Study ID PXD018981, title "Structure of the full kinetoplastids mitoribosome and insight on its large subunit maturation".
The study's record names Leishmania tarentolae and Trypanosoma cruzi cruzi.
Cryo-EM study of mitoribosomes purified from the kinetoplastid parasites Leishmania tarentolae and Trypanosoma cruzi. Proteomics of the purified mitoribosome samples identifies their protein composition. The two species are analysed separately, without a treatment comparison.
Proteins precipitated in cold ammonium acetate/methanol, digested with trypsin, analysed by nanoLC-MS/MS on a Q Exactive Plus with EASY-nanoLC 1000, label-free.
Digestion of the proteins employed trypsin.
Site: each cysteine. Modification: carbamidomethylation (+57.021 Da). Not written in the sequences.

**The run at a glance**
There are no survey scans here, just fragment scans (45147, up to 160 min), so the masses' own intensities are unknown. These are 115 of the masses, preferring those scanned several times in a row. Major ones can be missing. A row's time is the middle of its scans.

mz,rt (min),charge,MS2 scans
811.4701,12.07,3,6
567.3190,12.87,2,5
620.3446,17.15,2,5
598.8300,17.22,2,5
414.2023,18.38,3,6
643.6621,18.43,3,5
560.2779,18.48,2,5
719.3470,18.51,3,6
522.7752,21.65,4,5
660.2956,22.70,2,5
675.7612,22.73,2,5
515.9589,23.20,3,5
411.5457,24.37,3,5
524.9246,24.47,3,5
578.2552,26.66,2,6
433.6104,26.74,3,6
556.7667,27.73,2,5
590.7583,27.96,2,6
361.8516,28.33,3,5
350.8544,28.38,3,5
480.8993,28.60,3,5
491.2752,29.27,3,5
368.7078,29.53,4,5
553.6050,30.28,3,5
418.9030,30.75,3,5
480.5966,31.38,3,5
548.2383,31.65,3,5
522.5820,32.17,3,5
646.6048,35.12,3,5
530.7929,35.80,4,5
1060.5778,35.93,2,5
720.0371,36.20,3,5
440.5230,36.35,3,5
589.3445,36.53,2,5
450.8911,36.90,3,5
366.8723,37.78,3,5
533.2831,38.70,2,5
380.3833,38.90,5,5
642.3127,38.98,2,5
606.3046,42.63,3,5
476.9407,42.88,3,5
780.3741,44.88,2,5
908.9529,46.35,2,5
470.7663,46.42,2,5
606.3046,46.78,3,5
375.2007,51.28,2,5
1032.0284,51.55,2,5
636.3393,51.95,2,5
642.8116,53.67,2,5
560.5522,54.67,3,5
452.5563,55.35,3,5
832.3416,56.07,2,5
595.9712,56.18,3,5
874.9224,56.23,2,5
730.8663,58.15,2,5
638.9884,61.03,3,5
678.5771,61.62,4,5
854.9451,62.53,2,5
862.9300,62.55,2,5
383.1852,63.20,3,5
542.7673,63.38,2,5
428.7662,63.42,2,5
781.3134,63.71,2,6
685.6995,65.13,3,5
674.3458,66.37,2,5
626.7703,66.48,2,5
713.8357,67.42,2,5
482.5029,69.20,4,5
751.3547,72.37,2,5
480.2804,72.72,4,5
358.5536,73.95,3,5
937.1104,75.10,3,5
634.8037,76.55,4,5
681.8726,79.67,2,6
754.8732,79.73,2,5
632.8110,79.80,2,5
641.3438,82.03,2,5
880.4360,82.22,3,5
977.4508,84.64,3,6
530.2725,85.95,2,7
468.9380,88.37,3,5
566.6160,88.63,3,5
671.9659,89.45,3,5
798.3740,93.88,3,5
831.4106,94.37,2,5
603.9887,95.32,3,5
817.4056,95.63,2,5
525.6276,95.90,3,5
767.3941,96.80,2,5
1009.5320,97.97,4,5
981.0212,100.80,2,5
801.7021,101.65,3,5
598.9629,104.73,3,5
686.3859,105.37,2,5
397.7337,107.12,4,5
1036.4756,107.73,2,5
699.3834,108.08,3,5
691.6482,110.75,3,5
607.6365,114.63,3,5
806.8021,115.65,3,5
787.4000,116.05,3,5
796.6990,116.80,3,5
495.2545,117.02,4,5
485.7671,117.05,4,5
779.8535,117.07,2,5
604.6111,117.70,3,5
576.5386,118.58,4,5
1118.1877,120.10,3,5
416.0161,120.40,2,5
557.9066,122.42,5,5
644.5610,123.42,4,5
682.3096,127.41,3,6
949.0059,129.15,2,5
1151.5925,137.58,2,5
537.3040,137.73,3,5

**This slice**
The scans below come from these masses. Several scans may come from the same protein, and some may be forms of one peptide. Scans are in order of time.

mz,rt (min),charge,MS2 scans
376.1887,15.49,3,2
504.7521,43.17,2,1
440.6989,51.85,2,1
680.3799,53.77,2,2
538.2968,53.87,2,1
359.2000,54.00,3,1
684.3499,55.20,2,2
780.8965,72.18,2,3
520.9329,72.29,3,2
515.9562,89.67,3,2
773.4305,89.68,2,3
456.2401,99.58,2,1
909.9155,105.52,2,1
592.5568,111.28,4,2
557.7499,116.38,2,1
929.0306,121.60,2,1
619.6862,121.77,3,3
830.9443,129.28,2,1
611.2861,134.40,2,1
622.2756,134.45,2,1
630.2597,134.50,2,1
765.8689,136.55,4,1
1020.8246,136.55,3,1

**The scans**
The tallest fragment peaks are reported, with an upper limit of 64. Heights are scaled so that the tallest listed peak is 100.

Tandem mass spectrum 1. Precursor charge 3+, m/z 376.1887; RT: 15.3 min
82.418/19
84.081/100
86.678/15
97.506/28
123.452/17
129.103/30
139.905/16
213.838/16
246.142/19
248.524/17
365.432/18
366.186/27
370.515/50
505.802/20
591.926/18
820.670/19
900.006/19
Peak identities: -
First choice: unknown

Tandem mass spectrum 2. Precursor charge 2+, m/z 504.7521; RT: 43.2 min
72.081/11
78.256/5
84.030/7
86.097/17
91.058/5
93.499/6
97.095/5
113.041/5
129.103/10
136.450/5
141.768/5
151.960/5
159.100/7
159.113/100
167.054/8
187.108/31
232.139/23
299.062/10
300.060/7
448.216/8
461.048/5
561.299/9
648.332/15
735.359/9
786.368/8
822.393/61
Peak identities: {"y2": 232.139, "y4": 448.216, "y6": 648.332, "y7": 735.359, "y8": 822.393, "b2": 187.108, "b6": 561.299, "a2": 159.113, "imm(V)": 72.081, "imm(L/I)": 86.097}
First choice: SVSSSITDGR
Reliability: 0.99
Protein: Putative glycosomal membrane protein (C3747_10g559, A0A2V2XFQ9, Trypanosoma cruzi)

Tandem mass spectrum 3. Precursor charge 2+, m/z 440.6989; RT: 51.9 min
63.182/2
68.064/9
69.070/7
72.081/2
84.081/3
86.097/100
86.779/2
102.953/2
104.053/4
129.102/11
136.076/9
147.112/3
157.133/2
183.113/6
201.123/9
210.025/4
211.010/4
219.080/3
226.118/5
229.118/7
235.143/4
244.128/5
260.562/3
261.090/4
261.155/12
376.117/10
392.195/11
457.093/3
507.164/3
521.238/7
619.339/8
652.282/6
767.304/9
Peak identities: {"y1": 147.112, "y2": 261.155, "y3": 392.195, "y4": 521.238, "y5": 652.282, "y6": 767.304, "b2": 229.118, "y1-H2O": 129.102, "y2-NH3": 244.128, "a2": 201.123, "internal-ME": 261.090, "internal-DME": 376.117, "imm(K-NH3)": 84.081, "imm(L/I)": 86.097, "imm(M)": 104.053}
First choice: LDMEMNK
Reliability: 0.50
Alternative assignments: IDMEMNK 0.50
Mass alone cannot separate the I and L versions.
Protein: Uncharacterized protein (LtaPh_1612200, A0A640KCQ4, Leishmania tarentolae)

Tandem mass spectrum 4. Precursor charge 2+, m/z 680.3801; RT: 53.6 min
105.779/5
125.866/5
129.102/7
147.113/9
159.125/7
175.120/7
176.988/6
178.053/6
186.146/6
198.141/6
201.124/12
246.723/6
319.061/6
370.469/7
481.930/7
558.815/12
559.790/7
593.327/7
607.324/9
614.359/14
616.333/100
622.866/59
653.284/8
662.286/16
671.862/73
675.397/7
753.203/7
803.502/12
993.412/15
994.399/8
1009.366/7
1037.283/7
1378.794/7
Peak identities: -
First choice: unidentified

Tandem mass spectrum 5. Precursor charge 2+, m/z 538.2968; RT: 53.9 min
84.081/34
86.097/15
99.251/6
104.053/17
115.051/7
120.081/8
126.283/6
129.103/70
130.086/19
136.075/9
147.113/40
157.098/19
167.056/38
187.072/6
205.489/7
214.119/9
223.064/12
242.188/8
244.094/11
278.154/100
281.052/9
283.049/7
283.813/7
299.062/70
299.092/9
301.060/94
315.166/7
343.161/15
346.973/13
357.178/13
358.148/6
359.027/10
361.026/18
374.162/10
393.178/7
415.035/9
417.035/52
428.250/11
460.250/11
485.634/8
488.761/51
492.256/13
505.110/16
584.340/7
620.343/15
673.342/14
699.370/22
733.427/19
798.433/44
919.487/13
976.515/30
Peak identities: {"y1": 147.113, "y2": 278.154, "y3": 393.178, "y5": 620.343, "y6": 733.427, "y8": 919.487, "y8++": 460.250, "y9": 976.515, "y9++": 488.761, "b2": 157.098, "b3": 214.119, "b4": 343.161, "b6": 584.340, "b8": 798.433, "y1-NH3": 130.086, "a2": 129.103, "a4": 315.166, "internal-GG": 115.051, "internal-GE": 187.072, "internal-LK": 242.188, "internal-GGE": 244.094, "internal-GGEL": 357.178, "internal-GELK": 428.250, "imm(K-NH3)": 84.081, "imm(L/I)": 86.097, "imm(M)": 104.053}
First choice: VGGELKVDMK
Reliability: 0.99
Protein: A-kinase anchor protein 7-like phosphoesterase domain-containing protein (C3747_269g41, A0A2V2VGK4, Trypanosoma cruzi)

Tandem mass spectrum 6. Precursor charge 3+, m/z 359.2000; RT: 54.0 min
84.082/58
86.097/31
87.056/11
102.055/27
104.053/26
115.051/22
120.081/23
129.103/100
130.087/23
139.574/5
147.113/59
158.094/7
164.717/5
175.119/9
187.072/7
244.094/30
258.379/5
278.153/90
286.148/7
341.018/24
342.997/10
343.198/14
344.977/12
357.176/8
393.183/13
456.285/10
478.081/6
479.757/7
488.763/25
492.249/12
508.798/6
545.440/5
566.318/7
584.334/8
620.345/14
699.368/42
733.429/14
Same neutral mass as scan 5, at another charge and at about the same time. Shared peaks include that scan's y1, y2, y3, y5, y6 and y9++.
Peak identities: {"y1": 147.113, "y2": 278.153, "y3": 393.183, "y4": 492.249, "y5": 620.345, "y6": 733.429, "y9++": 488.763, "y1-NH3": 130.087, "y9-H2O++": 479.757, "a2": 129.103, "internal-GG-CO": 87.056, "internal-GG": 115.051, "internal-GE": 187.072, "internal-GGE": 244.094, "internal-KVD": 343.198, "internal-GGEL": 357.176, "internal-LKVD": 456.285, "imm(K-NH3)": 84.082, "imm(L/I)": 86.097, "imm(E)": 102.055, "imm(M)": 104.053}
First choice: VGGELKVDMK
Reliability: 0.99
Protein: A-kinase anchor protein 7-like phosphoesterase domain-containing protein (C3747_269g41, A0A2V2VGK4, Trypanosoma cruzi)

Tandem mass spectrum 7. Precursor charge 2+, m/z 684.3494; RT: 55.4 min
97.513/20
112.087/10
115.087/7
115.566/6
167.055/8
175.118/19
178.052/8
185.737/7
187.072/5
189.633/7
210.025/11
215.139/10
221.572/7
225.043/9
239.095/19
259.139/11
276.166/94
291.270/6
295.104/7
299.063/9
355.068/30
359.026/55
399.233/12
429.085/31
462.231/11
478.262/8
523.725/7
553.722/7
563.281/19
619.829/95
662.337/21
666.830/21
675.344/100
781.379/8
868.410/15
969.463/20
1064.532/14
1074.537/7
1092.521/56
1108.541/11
Peak identities: {"y1": 175.118, "y2": 276.166, "y4": 462.231, "y5": 563.281, "y7": 781.379, "y8": 868.410, "y9": 969.463, "y11++": 619.829, "b3": 399.233, "b10": 1092.521, "y2-NH3": 259.139, "y10-NH3": 1108.541, "b10-H2O": 1074.537, "a2": 215.139, "a10": 1064.532, "prec-H2O++": 675.344, "internal-GE": 187.072, "imm(R-NH3)": 112.087}
First choice: ELRTSFATGETR
Reliability: 0.99
Protein: A-kinase anchor protein 7-like phosphoesterase domain-containing protein (C3747_269g41, A0A2V2VGK4, Trypanosoma cruzi)

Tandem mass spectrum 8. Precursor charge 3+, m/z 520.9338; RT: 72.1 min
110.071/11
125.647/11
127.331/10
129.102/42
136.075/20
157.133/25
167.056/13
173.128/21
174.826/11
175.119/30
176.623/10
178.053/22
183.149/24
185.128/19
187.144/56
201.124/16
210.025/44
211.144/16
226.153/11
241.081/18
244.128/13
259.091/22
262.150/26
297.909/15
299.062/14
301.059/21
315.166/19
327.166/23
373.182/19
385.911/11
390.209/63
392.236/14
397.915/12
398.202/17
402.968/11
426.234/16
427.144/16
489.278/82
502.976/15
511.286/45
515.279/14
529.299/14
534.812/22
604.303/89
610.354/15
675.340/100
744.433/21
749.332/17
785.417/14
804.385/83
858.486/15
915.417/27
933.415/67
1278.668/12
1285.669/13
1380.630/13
Peak identities: {"y1": 175.119, "y2": 262.150, "y3": 390.209, "y4": 489.278, "y5": 604.303, "y6": 675.340, "y7": 804.385, "y8": 933.415, "b2": 185.128, "b6": 529.299, "y3-NH3": 373.182, "y8-H2O": 915.417, "b6-H2O": 511.286, "b7-H2O": 610.354, "a2": 157.133, "internal-VT-CO": 173.128, "internal-VT": 201.124, "internal-EE-H2O": 241.081, "internal-SGV": 244.128, "internal-EE": 259.091, "internal-VQS": 315.166}
First choice: IASGVTVEEADVQSR
Reliability: 0.99
Protein: A-kinase anchor protein 7-like phosphoesterase domain-containing protein (C3747_269g41, A0A2V2VGK4, Trypanosoma cruzi)

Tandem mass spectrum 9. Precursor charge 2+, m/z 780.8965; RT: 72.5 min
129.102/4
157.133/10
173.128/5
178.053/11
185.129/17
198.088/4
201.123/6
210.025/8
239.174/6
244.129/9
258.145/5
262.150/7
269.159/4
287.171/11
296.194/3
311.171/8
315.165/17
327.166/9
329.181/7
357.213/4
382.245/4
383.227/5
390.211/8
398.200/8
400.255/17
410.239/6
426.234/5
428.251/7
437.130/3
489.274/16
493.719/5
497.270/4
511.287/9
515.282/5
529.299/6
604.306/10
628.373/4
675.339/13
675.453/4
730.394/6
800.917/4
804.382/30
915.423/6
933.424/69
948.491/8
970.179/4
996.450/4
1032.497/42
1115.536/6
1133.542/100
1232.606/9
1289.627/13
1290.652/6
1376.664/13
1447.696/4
The same neutral mass as scan 8, in a different charge state and at about the same time. The peaks in common include that scan's b6, y2, y3, y4, y5, y6, y7 and y8.
Peak identities: {"y2": 262.150, "y3": 390.211, "y4": 489.274, "y5": 604.306, "y6": 675.339, "y7": 804.382, "y8": 933.424, "y9": 1032.497, "y10": 1133.542, "y11": 1232.606, "y12": 1289.627, "y13": 1376.664, "y14": 1447.696, "b2": 185.129, "b4": 329.181, "b5": 428.251, "b6": 529.299, "b7": 628.373, "y8-H2O": 915.423, "y10-H2O": 1115.536, "b4-H2O": 311.171, "b5-H2O": 410.239, "b6-H2O": 511.287, "a2": 157.133, "a5": 400.255, "internal-VT-CO": 173.128, "internal-VT": 201.123, "internal-SGV": 244.129, "internal-GVT": 258.145, "internal-VQS": 315.165, "internal-GVTV": 357.213}
First choice: IASGVTVEEADVQSR
Reliability: 0.99
Protein: A-kinase anchor protein 7-like phosphoesterase domain-containing protein (C3747_269g41, A0A2V2VGK4, Trypanosoma cruzi)

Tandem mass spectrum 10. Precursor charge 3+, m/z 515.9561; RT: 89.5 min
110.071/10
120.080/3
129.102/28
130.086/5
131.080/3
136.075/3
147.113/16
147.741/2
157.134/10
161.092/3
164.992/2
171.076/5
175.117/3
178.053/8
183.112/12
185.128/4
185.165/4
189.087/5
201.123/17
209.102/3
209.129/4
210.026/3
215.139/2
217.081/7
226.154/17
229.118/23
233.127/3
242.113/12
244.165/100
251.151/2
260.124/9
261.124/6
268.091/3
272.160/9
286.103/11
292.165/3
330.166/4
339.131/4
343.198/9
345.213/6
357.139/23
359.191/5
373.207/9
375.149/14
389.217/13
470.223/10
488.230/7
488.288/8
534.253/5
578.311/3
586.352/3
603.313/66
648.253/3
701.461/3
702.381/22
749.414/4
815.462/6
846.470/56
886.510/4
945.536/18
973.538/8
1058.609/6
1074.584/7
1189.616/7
Peak identities: {"y1": 147.113, "y2": 244.165, "y3": 359.191, "y5": 586.352, "y6": 749.414, "y7": 846.470, "y8": 945.536, "y9": 1058.609, "b2": 229.118, "b3": 330.166, "b5": 488.230, "y1-H2O": 129.102, "y1-NH3": 130.086, "y2-H2O": 226.154, "b5-H2O": 470.223, "a2": 201.123, "internal-TSA-H2O": 242.113, "internal-TSA": 260.124, "internal-SAI": 272.160, "internal-KVD": 343.198, "internal-TSAI": 373.207, "internal-DTSA": 375.149, "internal-PYK": 389.217, "internal-VPYK": 488.288, "internal-PYKVD": 603.313, "imm(Y)": 136.075}
First choice: LDTSAIVPYKVDPK
Reliability: 0.50
Alternative assignments: IDTSAIVPYKVDPK 0.50
Mass alone cannot separate the I and L versions.
Protein: Uncharacterized protein (LtaPh_1612200, A0A640KCQ4, Leishmania tarentolae)

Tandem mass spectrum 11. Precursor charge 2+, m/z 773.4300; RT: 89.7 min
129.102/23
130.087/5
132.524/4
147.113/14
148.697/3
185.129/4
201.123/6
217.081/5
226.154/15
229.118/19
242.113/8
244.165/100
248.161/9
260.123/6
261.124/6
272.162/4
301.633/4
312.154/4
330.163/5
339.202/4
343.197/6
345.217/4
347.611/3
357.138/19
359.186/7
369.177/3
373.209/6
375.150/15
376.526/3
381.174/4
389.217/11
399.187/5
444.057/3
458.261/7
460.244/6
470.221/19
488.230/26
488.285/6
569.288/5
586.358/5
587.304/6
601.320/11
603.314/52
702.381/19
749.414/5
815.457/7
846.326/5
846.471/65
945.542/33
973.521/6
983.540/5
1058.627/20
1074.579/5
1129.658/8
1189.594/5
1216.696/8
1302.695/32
Peak identities: {"y1": 147.113, "y2": 244.165, "y3": 359.186, "y4": 458.261, "y5": 586.358, "y6": 749.414, "y7": 846.471, "y8": 945.542, "y9": 1058.627, "y10": 1129.658, "y11": 1216.696, "b2": 229.118, "b3": 330.163, "b5": 488.230, "b6": 601.320, "b12": 1302.695, "y1-H2O": 129.102, "y1-NH3": 130.087, "y2-H2O": 226.154, "b3-H2O": 312.154, "b4-H2O": 399.187, "b5-H2O": 470.221, "a2": 201.123, "internal-AI": 185.129, "internal-DT": 217.081, "internal-TSA-H2O": 242.113, "internal-TSA": 260.123, "internal-PY": 261.124, "internal-SAI": 272.162, "internal-KVD": 343.197, "internal-TSAI": 373.209, "internal-DTSA": 375.150, "internal-PYK": 389.217, "internal-VPYK": 488.285, "internal-PYKVD": 603.314}
First choice: LDTSAIVPYKVDPK
Reliability: 0.50
Alternative assignments: IDTSAIVPYKVDPK 0.50
Mass alone cannot separate the I and L versions.
Protein: Uncharacterized protein (LtaPh_1612200, A0A640KCQ4, Leishmania tarentolae)

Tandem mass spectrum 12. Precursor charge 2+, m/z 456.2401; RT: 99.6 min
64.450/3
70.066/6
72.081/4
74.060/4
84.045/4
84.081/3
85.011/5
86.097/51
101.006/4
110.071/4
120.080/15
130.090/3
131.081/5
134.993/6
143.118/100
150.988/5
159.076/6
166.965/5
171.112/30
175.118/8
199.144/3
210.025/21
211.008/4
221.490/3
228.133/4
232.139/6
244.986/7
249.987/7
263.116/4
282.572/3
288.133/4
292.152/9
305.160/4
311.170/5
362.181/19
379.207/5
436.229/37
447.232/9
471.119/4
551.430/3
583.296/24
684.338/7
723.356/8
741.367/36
Peak identities: {"y1": 175.118, "y2": 232.139, "y3": 379.207, "y4": 436.229, "y5": 583.296, "y5++": 292.152, "y6": 684.338, "y7": 741.367, "b2": 171.112, "b3": 228.133, "y3-NH3": 362.181, "y7-H2O": 723.356, "b4-H2O": 311.170, "a2": 143.118, "prec-H2O++": 447.232, "internal-GT-CO": 131.081, "internal-GT": 159.076, "imm(T)": 74.060, "imm(L/I)": 86.097, "imm(F)": 120.080}
First choice: GLGTFGFGR
Reliability: 0.99
Protein: A-kinase anchor protein 7-like phosphoesterase domain-containing protein (C3747_269g41, A0A2V2VGK4, Trypanosoma cruzi)

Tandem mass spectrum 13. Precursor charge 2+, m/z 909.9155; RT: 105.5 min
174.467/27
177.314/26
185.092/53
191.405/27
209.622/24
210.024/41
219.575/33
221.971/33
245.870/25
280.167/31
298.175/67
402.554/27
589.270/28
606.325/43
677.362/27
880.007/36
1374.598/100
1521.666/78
Peak identities: {"y6": 606.325, "y7": 677.362, "y13": 1374.598, "y14": 1521.666, "b2": 185.092, "b3": 298.175, "b3-H2O": 280.167}
First choice: SPLFCSSEYAASSSLGR
Reliability: 0.85
Protein: Uncharacterized protein (C4B63_34g367, A0A2V2V939, Trypanosoma cruzi)

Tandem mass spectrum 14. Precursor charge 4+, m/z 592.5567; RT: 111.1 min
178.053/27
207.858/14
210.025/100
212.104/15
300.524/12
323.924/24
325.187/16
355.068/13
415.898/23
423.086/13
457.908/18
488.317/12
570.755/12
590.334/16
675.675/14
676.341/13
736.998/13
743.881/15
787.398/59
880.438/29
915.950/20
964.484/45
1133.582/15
Peak identities: {"y4": 488.317, "y12++": 743.881, "y13++": 787.398, "y14++": 880.438, "y15++": 915.950, "y16++": 964.484, "y17+++": 675.675, "b2-H2O": 212.104, "b3-H2O": 325.187, "b6-H2O": 590.334}
First choice: QTIPPAWSACERPTHFLSLR
Reliability: 0.90
Protein: A-kinase anchor protein 7-like phosphoesterase domain-containing protein (C3747_269g41, A0A2V2VGK4, Trypanosoma cruzi)

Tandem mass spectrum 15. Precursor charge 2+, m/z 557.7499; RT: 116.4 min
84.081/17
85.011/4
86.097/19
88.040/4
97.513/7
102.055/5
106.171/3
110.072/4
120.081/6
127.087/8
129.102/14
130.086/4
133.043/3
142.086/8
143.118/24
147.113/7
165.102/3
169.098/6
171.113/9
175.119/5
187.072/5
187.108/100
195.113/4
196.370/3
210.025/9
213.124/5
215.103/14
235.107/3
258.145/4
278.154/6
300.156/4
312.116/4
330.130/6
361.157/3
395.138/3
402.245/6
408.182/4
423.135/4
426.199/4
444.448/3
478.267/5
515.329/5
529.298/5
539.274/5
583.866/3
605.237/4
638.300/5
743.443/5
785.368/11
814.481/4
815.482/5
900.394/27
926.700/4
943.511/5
Peak identities: {"y1": 147.113, "y2": 278.154, "y4": 478.267, "y5": 638.300, "y6": 785.368, "y7": 900.394, "b2": 215.103, "b3": 330.130, "y1-H2O": 129.102, "y1-NH3": 130.086, "b3-H2O": 312.116, "a1": 88.040, "a2": 187.108, "internal-CSL": 361.157, "internal-FCS": 395.138, "internal-DFC": 423.135, "imm(K-NH3)": 84.081, "imm(L/I)": 86.097, "imm(F)": 120.081, "imm(C(cam))": 133.043}
First choice: DVDFCSLMK
Reliability: 0.99
Protein: Uncharacterized protein (C3747_28g9, A0A2V2X531, Trypanosoma cruzi)

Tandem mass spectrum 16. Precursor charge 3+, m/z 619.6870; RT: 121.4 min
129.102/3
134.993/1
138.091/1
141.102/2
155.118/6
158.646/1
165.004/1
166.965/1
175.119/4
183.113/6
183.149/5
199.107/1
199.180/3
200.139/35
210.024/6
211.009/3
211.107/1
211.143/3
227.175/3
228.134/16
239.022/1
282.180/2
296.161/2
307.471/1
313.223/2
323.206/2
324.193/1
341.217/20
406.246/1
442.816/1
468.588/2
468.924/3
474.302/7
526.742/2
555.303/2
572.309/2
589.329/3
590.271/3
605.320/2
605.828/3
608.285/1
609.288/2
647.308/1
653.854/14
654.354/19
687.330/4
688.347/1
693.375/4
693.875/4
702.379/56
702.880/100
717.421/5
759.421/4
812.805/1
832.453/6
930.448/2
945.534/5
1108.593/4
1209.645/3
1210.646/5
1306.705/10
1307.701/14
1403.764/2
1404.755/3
Peak identities: {"y1": 175.119, "y4": 474.302, "y5": 589.329, "y6": 717.421, "y7": 832.453, "y8": 945.534, "y9": 1108.593, "y10": 1209.645, "y10++": 605.320, "y11": 1306.705, "y11++": 653.854, "y12": 1403.764, "y12++": 702.379, "b2": 228.134, "b3": 341.217, "y5-NH3": 572.309, "y12-H2O++": 693.375, "y12-NH3++": 693.875, "b2-NH3": 211.107, "b3-H2O": 323.206, "b3-NH3": 324.193, "a2": 200.139, "a3": 313.223, "internal-LP-CO": 183.149, "internal-PT": 199.107, "internal-LL-CO": 199.180, "internal-LP": 211.143, "internal-LL": 227.175, "internal-PPT": 296.161, "internal-PPTYLD": 687.330, "y10++ isotope": 605.828, "y11++ isotope": 654.354, "y10 isotope": 1210.646, "y11 isotope": 1307.701}
First choice: NLLLPPTYLDKDSIVR
Reliability: 0.99
Protein: Uncharacterized protein (C3747_28g9, A0A2V2X531, Trypanosoma cruzi)

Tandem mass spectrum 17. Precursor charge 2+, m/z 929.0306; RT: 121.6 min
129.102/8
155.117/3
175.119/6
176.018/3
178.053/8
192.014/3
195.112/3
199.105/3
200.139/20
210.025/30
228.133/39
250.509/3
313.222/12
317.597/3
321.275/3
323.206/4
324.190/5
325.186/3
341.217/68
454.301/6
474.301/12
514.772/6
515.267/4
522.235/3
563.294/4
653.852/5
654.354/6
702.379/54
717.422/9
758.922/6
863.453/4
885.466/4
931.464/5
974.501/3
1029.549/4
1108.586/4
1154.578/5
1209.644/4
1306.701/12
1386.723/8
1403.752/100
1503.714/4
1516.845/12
The same neutral mass as scan 16, at another charge and at about the same time. Shared peaks include that scan's y1, y4, y6, y10, y11, y11++, y12 and y12++.
Peak identities: {"y1": 175.119, "y4": 474.301, "y6": 717.422, "y10": 1209.644, "y11": 1306.701, "y11++": 653.852, "y12": 1403.752, "y12++": 702.379, "y13": 1516.845, "y13++": 758.922, "b2": 228.133, "b3": 341.217, "b4": 454.301, "y12-NH3": 1386.723, "b3-H2O": 323.206, "b3-NH3": 324.190, "a2": 200.139, "a3": 313.222, "internal-PP": 195.112, "internal-PT": 199.105, "y11++ isotope": 654.354}
First choice: NLLLPPTYLDKDSIVR
Reliability: 0.99
Protein: Uncharacterized protein (C3747_28g9, A0A2V2X531, Trypanosoma cruzi)

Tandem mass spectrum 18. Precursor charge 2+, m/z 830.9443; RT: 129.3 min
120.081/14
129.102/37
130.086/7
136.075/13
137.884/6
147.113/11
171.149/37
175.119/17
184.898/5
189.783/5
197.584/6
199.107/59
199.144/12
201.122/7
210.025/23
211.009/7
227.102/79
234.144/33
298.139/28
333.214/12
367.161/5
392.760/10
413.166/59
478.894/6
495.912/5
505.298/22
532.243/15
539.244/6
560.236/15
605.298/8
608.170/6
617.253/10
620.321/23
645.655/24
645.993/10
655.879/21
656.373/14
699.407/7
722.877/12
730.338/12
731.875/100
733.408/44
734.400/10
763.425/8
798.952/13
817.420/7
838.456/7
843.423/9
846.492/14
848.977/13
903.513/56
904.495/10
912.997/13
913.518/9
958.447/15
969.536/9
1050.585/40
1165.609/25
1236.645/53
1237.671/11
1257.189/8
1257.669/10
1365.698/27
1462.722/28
Peak identities: {"y1": 147.113, "y2": 234.144, "y3": 333.214, "y5": 505.298, "y6": 620.321, "y7": 733.408, "y8": 846.492, "y9": 903.513, "y10": 1050.585, "y11": 1165.609, "y12": 1236.645, "y13": 1365.698, "y14++": 731.875, "b2": 199.144, "y1-H2O": 129.102, "y1-NH3": 130.086, "a2": 171.149, "internal-PE-CO": 199.107, "internal-PE": 227.102, "internal-PEA": 298.139, "internal-PEAD": 413.166, "internal-PEADF": 560.236, "internal-PEADFG": 617.253, "imm(F)": 120.081}
First choice: VVPEADFGILDTAVSK
Reliability: 0.99
Protein: A-kinase anchor protein 7-like phosphoesterase domain-containing protein (C3747_269g41, A0A2V2VGK4, Trypanosoma cruzi)

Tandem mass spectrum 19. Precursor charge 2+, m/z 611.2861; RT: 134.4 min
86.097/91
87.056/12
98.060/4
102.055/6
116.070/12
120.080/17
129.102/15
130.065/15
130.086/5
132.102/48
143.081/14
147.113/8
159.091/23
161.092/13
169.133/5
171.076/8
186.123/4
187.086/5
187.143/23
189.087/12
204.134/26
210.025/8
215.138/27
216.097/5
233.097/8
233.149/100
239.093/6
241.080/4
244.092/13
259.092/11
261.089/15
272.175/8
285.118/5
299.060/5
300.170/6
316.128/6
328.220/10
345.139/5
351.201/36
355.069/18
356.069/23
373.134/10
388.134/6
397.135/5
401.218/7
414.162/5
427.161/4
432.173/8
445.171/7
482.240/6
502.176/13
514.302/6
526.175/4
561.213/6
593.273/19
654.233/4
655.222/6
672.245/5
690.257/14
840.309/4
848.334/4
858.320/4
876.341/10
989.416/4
Peak identities: {"y1": 132.102, "y2": 233.149, "b2": 189.087, "b4": 432.173, "b5": 561.213, "b6": 690.257, "b7": 876.341, "b8": 989.416, "y2-H2O": 215.138, "y3-H2O": 328.220, "y4-H2O": 514.302, "b2-H2O": 171.076, "b3-H2O": 285.118, "b4-H2O": 414.162, "b6-H2O": 672.245, "b7-H2O": 858.320, "a2": 161.092, "a7": 848.334, "internal-TN": 216.097, "internal-EE-H2O": 241.080, "internal-NE": 244.092, "internal-EE": 259.092, "internal-WL-CO": 272.175, "internal-WL": 300.170, "internal-EW": 316.128, "internal-TNE": 345.139, "internal-NEE": 373.134, "internal-EEE": 388.134, "internal-WLT": 401.218, "internal-EEW-H2O": 427.161, "internal-EEW": 445.171, "internal-NEEE": 502.176, "imm(L/I)": 86.097, "imm(N)": 87.056, "imm(E)": 102.055, "imm(W)": 159.091}
First choice: STNEEEWLTL
Reliability: 0.99
Protein: Uncharacterized protein (C3747_28g9, A0A2V2X531, Trypanosoma cruzi)

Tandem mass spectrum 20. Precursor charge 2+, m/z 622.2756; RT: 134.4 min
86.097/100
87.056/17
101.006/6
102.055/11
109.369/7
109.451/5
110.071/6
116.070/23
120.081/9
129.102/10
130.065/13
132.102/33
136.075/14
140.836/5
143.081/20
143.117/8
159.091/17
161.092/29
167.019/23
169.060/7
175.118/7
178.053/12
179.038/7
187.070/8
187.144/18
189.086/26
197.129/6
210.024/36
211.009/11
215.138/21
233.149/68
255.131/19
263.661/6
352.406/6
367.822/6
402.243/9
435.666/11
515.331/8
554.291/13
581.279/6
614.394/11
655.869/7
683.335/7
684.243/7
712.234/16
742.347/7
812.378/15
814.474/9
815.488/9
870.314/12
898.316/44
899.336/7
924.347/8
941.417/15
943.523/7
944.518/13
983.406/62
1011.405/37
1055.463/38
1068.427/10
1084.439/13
Compared with scan 19, the neutral mass is about 21.98 Da heavier. The peaks in common include scan 19's b2, y1 and y2. Moved by the same mass: that scan's b6 to 712.234, b7 to 898.316, b8 to 1011.405.
Peak identities: {"y1": 132.102, "y2": 233.149, "y5": 683.335, "y6": 812.378, "y7": 941.417, "y8": 1055.463, "b2": 189.086, "b6": 712.234, "b7": 898.316, "b8": 1011.405, "y2-H2O": 215.138, "a2": 161.092, "a6": 684.243, "a8": 983.406, "imm(L/I)": 86.097, "imm(N)": 87.056, "imm(E)": 102.055, "imm(W)": 159.091}
First choice: STNEEEWLTL, carrying a sodium ion in place of a proton (+21.982 Da) at an undetermined site
Reliability: 0.90
Protein: Uncharacterized protein (C3747_28g9, A0A2V2X531, Trypanosoma cruzi)

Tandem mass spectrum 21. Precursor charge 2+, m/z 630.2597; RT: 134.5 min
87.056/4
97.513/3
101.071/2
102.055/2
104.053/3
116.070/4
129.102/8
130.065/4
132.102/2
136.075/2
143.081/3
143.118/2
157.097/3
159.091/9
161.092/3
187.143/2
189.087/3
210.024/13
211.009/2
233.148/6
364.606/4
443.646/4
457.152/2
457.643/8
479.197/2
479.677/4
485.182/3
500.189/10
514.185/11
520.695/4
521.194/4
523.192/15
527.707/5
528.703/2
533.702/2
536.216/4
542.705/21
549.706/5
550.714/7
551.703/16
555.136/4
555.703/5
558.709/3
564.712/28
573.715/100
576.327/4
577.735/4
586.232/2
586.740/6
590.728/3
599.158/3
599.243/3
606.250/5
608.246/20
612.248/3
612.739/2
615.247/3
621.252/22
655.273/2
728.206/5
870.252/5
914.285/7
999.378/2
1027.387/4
Peak identities: {"y1": 132.102, "y2": 233.148, "b2": 189.087, "b5": 599.158, "b6": 728.206, "b7": 914.285, "b8": 1027.387, "a2": 161.092, "a8": 999.378, "prec-H2O++": 621.252, "imm(N)": 87.056, "imm(E)": 102.055, "imm(W)": 159.091}
First choice: STNEEEWLTL with a calcium ion in place of two protons (+37.947 Da); the site is not settled
Reliability: 0.40
Protein: Uncharacterized protein (C3747_28g9, A0A2V2X531, Trypanosoma cruzi), if the peptide is right

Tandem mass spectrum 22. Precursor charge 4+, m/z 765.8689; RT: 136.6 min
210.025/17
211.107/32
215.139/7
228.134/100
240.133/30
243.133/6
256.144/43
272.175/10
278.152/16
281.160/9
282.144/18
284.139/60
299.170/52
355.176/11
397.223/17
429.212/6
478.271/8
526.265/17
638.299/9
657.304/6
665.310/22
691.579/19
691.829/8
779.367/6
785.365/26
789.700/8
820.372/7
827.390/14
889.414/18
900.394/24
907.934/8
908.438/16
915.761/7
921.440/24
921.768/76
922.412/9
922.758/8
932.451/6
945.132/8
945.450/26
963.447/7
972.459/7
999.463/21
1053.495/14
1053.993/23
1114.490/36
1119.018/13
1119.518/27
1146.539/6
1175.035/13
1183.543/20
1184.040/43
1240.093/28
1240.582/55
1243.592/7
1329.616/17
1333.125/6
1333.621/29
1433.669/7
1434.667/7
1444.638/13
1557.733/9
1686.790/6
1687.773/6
Compared with scan 15, this peptide measures about 1945.96 Da heavier. The peaks in common include that scan's y2, y4, y5, y6 and y7.
Peak identities: {"y2": 278.152, "y4": 478.271, "y5": 638.299, "y6": 785.365, "y7": 900.394, "y8": 999.463, "y9": 1114.490, "y11": 1329.616, "y11++": 665.310, "y12": 1444.638, "y13": 1557.733, "y13++": 779.367, "y14": 1686.790, "y15++": 907.934, "y17++": 1053.495, "y18++": 1119.018, "y19++": 1183.543, "y20++": 1240.093, "y21++": 1333.125, "y22+++": 921.440, "b2": 228.134, "b3": 299.170, "y16-NH3++": 963.447, "y19-NH3++": 1175.035, "b2-NH3": 211.107, "b3-H2O": 281.160, "b3-NH3": 282.144, "internal-LE-CO": 215.139, "internal-LE": 243.133, "internal-PW-CO": 256.144, "internal-PW": 284.139, "internal-APW": 355.176, "internal-PWL": 397.223, "internal-WLE": 429.212, "internal-PWLE": 526.265, "internal-PWLEM": 657.304, "internal-PWLEMY": 820.372, "y15++ isotope": 908.438, "y22+++ isotope": 921.768, "y17++ isotope": 1053.993, "y18++ isotope": 1119.518, "y19++ isotope": 1184.040}
First choice: NLAPWLEMYQKELDSKDVDFCSLMK
Reliability: 0.99
Protein: Uncharacterized protein (C3747_28g9, A0A2V2X531, Trypanosoma cruzi)

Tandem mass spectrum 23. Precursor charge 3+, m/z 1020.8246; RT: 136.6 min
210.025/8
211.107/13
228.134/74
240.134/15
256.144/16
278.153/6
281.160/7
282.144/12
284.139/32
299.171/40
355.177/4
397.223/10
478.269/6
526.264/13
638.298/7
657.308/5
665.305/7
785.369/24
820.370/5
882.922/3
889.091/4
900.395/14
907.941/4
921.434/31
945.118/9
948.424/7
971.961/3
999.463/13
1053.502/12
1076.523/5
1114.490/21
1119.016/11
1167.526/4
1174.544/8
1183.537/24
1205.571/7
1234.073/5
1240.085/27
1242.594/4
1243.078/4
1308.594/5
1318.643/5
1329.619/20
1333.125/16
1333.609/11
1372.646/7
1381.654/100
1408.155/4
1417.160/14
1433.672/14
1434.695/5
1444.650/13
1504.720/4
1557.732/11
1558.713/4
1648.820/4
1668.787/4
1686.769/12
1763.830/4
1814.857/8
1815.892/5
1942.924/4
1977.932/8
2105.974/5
Same neutral mass as scan 22, in a different charge state and at about the same time. The peaks in common include scan 22's y14, y15++, y17++, y18++, y19++, y20++, y21++ and y22+++.
Peak identities: {"y2": 278.153, "y4": 478.269, "y5": 638.298, "y6": 785.369, "y7": 900.395, "y8": 999.463, "y9": 1114.490, "y10": 1242.594, "y11": 1329.619, "y11++": 665.305, "y12": 1444.650, "y13": 1557.732, "y14": 1686.769, "y15": 1814.857, "y15++": 907.941, "y16": 1942.924, "y16++": 971.961, "y17": 2105.974, "y17++": 1053.502, "y18++": 1119.016, "y19++": 1183.537, "y20++": 1240.085, "y21++": 1333.125, "y22++": 1381.654, "y22+++": 921.434, "y23++": 1417.160, "y23+++": 945.118, "b2": 228.134, "b3": 299.171, "y19-H2O++": 1174.544, "y22-H2O++": 1372.646, "y23-H2O++": 1408.155, "b2-NH3": 211.107, "b3-H2O": 281.160, "b3-NH3": 282.144, "internal-PW-CO": 256.144, "internal-PW": 284.139, "internal-APW": 355.177, "internal-PWL": 397.223, "internal-PWLE": 526.264, "internal-PWLEM": 657.308, "internal-PWLEMY": 820.370}
First choice: NLAPWLEMYQKELDSKDVDFCSLMK
Reliability: 0.99
Protein: Uncharacterized protein (C3747_28g9, A0A2V2X531, Trypanosoma cruzi)

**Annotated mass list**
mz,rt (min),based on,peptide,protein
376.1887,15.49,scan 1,no label,-
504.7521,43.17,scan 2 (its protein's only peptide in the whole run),SVSSSITDGR,Putative glycosomal membrane protein (A0A2V2XFQ9) (rests on one peptide)
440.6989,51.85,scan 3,LDMEMNK (I or L uncertain),Uncharacterized protein (A0A640KCQ4)
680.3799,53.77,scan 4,no label,-
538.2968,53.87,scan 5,VGGELKVDMK,A-kinase anchor protein 7-like phosphoesterase domain-containing protein (A0A2V2VGK4)
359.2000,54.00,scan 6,VGGELKVDMK,A-kinase anchor protein 7-like phosphoesterase domain-containing protein (A0A2V2VGK4)
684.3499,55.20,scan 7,ELRTSFATGETR,A-kinase anchor protein 7-like phosphoesterase domain-containing protein (A0A2V2VGK4)
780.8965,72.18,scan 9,IASGVTVEEADVQSR,A-kinase anchor protein 7-like phosphoesterase domain-containing protein (A0A2V2VGK4)
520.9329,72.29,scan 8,IASGVTVEEADVQSR,A-kinase anchor protein 7-like phosphoesterase domain-containing protein (A0A2V2VGK4)
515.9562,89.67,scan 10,LDTSAIVPYKVDPK (I or L uncertain),Uncharacterized protein (A0A640KCQ4)
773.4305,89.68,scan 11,LDTSAIVPYKVDPK (I or L uncertain),Uncharacterized protein (A0A640KCQ4)
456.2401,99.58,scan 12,GLGTFGFGR,A-kinase anchor protein 7-like phosphoesterase domain-containing protein (A0A2V2VGK4)
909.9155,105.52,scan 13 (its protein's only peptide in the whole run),SPLFCSSEYAASSSLGR,Uncharacterized protein (A0A2V2V939) (rests on one peptide)
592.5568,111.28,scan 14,QTIPPAWSACERPTHFLSLR,A-kinase anchor protein 7-like phosphoesterase domain-containing protein (A0A2V2VGK4)
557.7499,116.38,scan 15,DVDFCSLMK,Uncharacterized protein (A0A2V2X531)
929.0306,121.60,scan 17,NLLLPPTYLDKDSIVR,Uncharacterized protein (A0A2V2X531)
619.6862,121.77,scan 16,NLLLPPTYLDKDSIVR,Uncharacterized protein (A0A2V2X531)
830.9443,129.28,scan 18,VVPEADFGILDTAVSK,A-kinase anchor protein 7-like phosphoesterase domain-containing protein (A0A2V2VGK4)
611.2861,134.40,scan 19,STNEEEWLTL,Uncharacterized protein (A0A2V2X531)
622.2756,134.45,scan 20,"STNEEEWLTL, carrying a sodium ion in place of a proton (+21.982 Da) at an undetermined site",Uncharacterized protein (A0A2V2X531)
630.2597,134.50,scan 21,STNEEEWLTL with a calcium ion in place of two protons (+37.947 Da) (unlocalised) (only a guess),"Uncharacterized protein (A0A2V2X531), if the peptide is right"
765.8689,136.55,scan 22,NLAPWLEMYQKELDSKDVDFCSLMK,Uncharacterized protein (A0A2V2X531)
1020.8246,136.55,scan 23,NLAPWLEMYQKELDSKDVDFCSLMK,Uncharacterized protein (A0A2V2X531)

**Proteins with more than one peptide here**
- Scans 3, 10 and 11: 2 peptides of Uncharacterized protein (LtaPh_1612200, A0A640KCQ4, Leishmania tarentolae). These scans cover residues 466-472 and 492-505 of its 1813 residues.
- Scans 5, 6, 7, 8, 9, 12, 14 and 18: 6 peptides of A-kinase anchor protein 7-like phosphoesterase domain-containing protein (C3747_269g41, A0A2V2VGK4, Trypanosoma cruzi). These scans cover residues 29-43, 47-78, 154-162, 168-183 and 188-197 of its 268 residues.
- Scans 15, 16, 17, 19, 20, 22 and 23: 4 peptides of Uncharacterized protein (C3747_28g9, A0A2V2X531, Trypanosoma cruzi). These scans cover residues 346-361 and 376-410 of its 410 residues. Scan 21 may belong here too.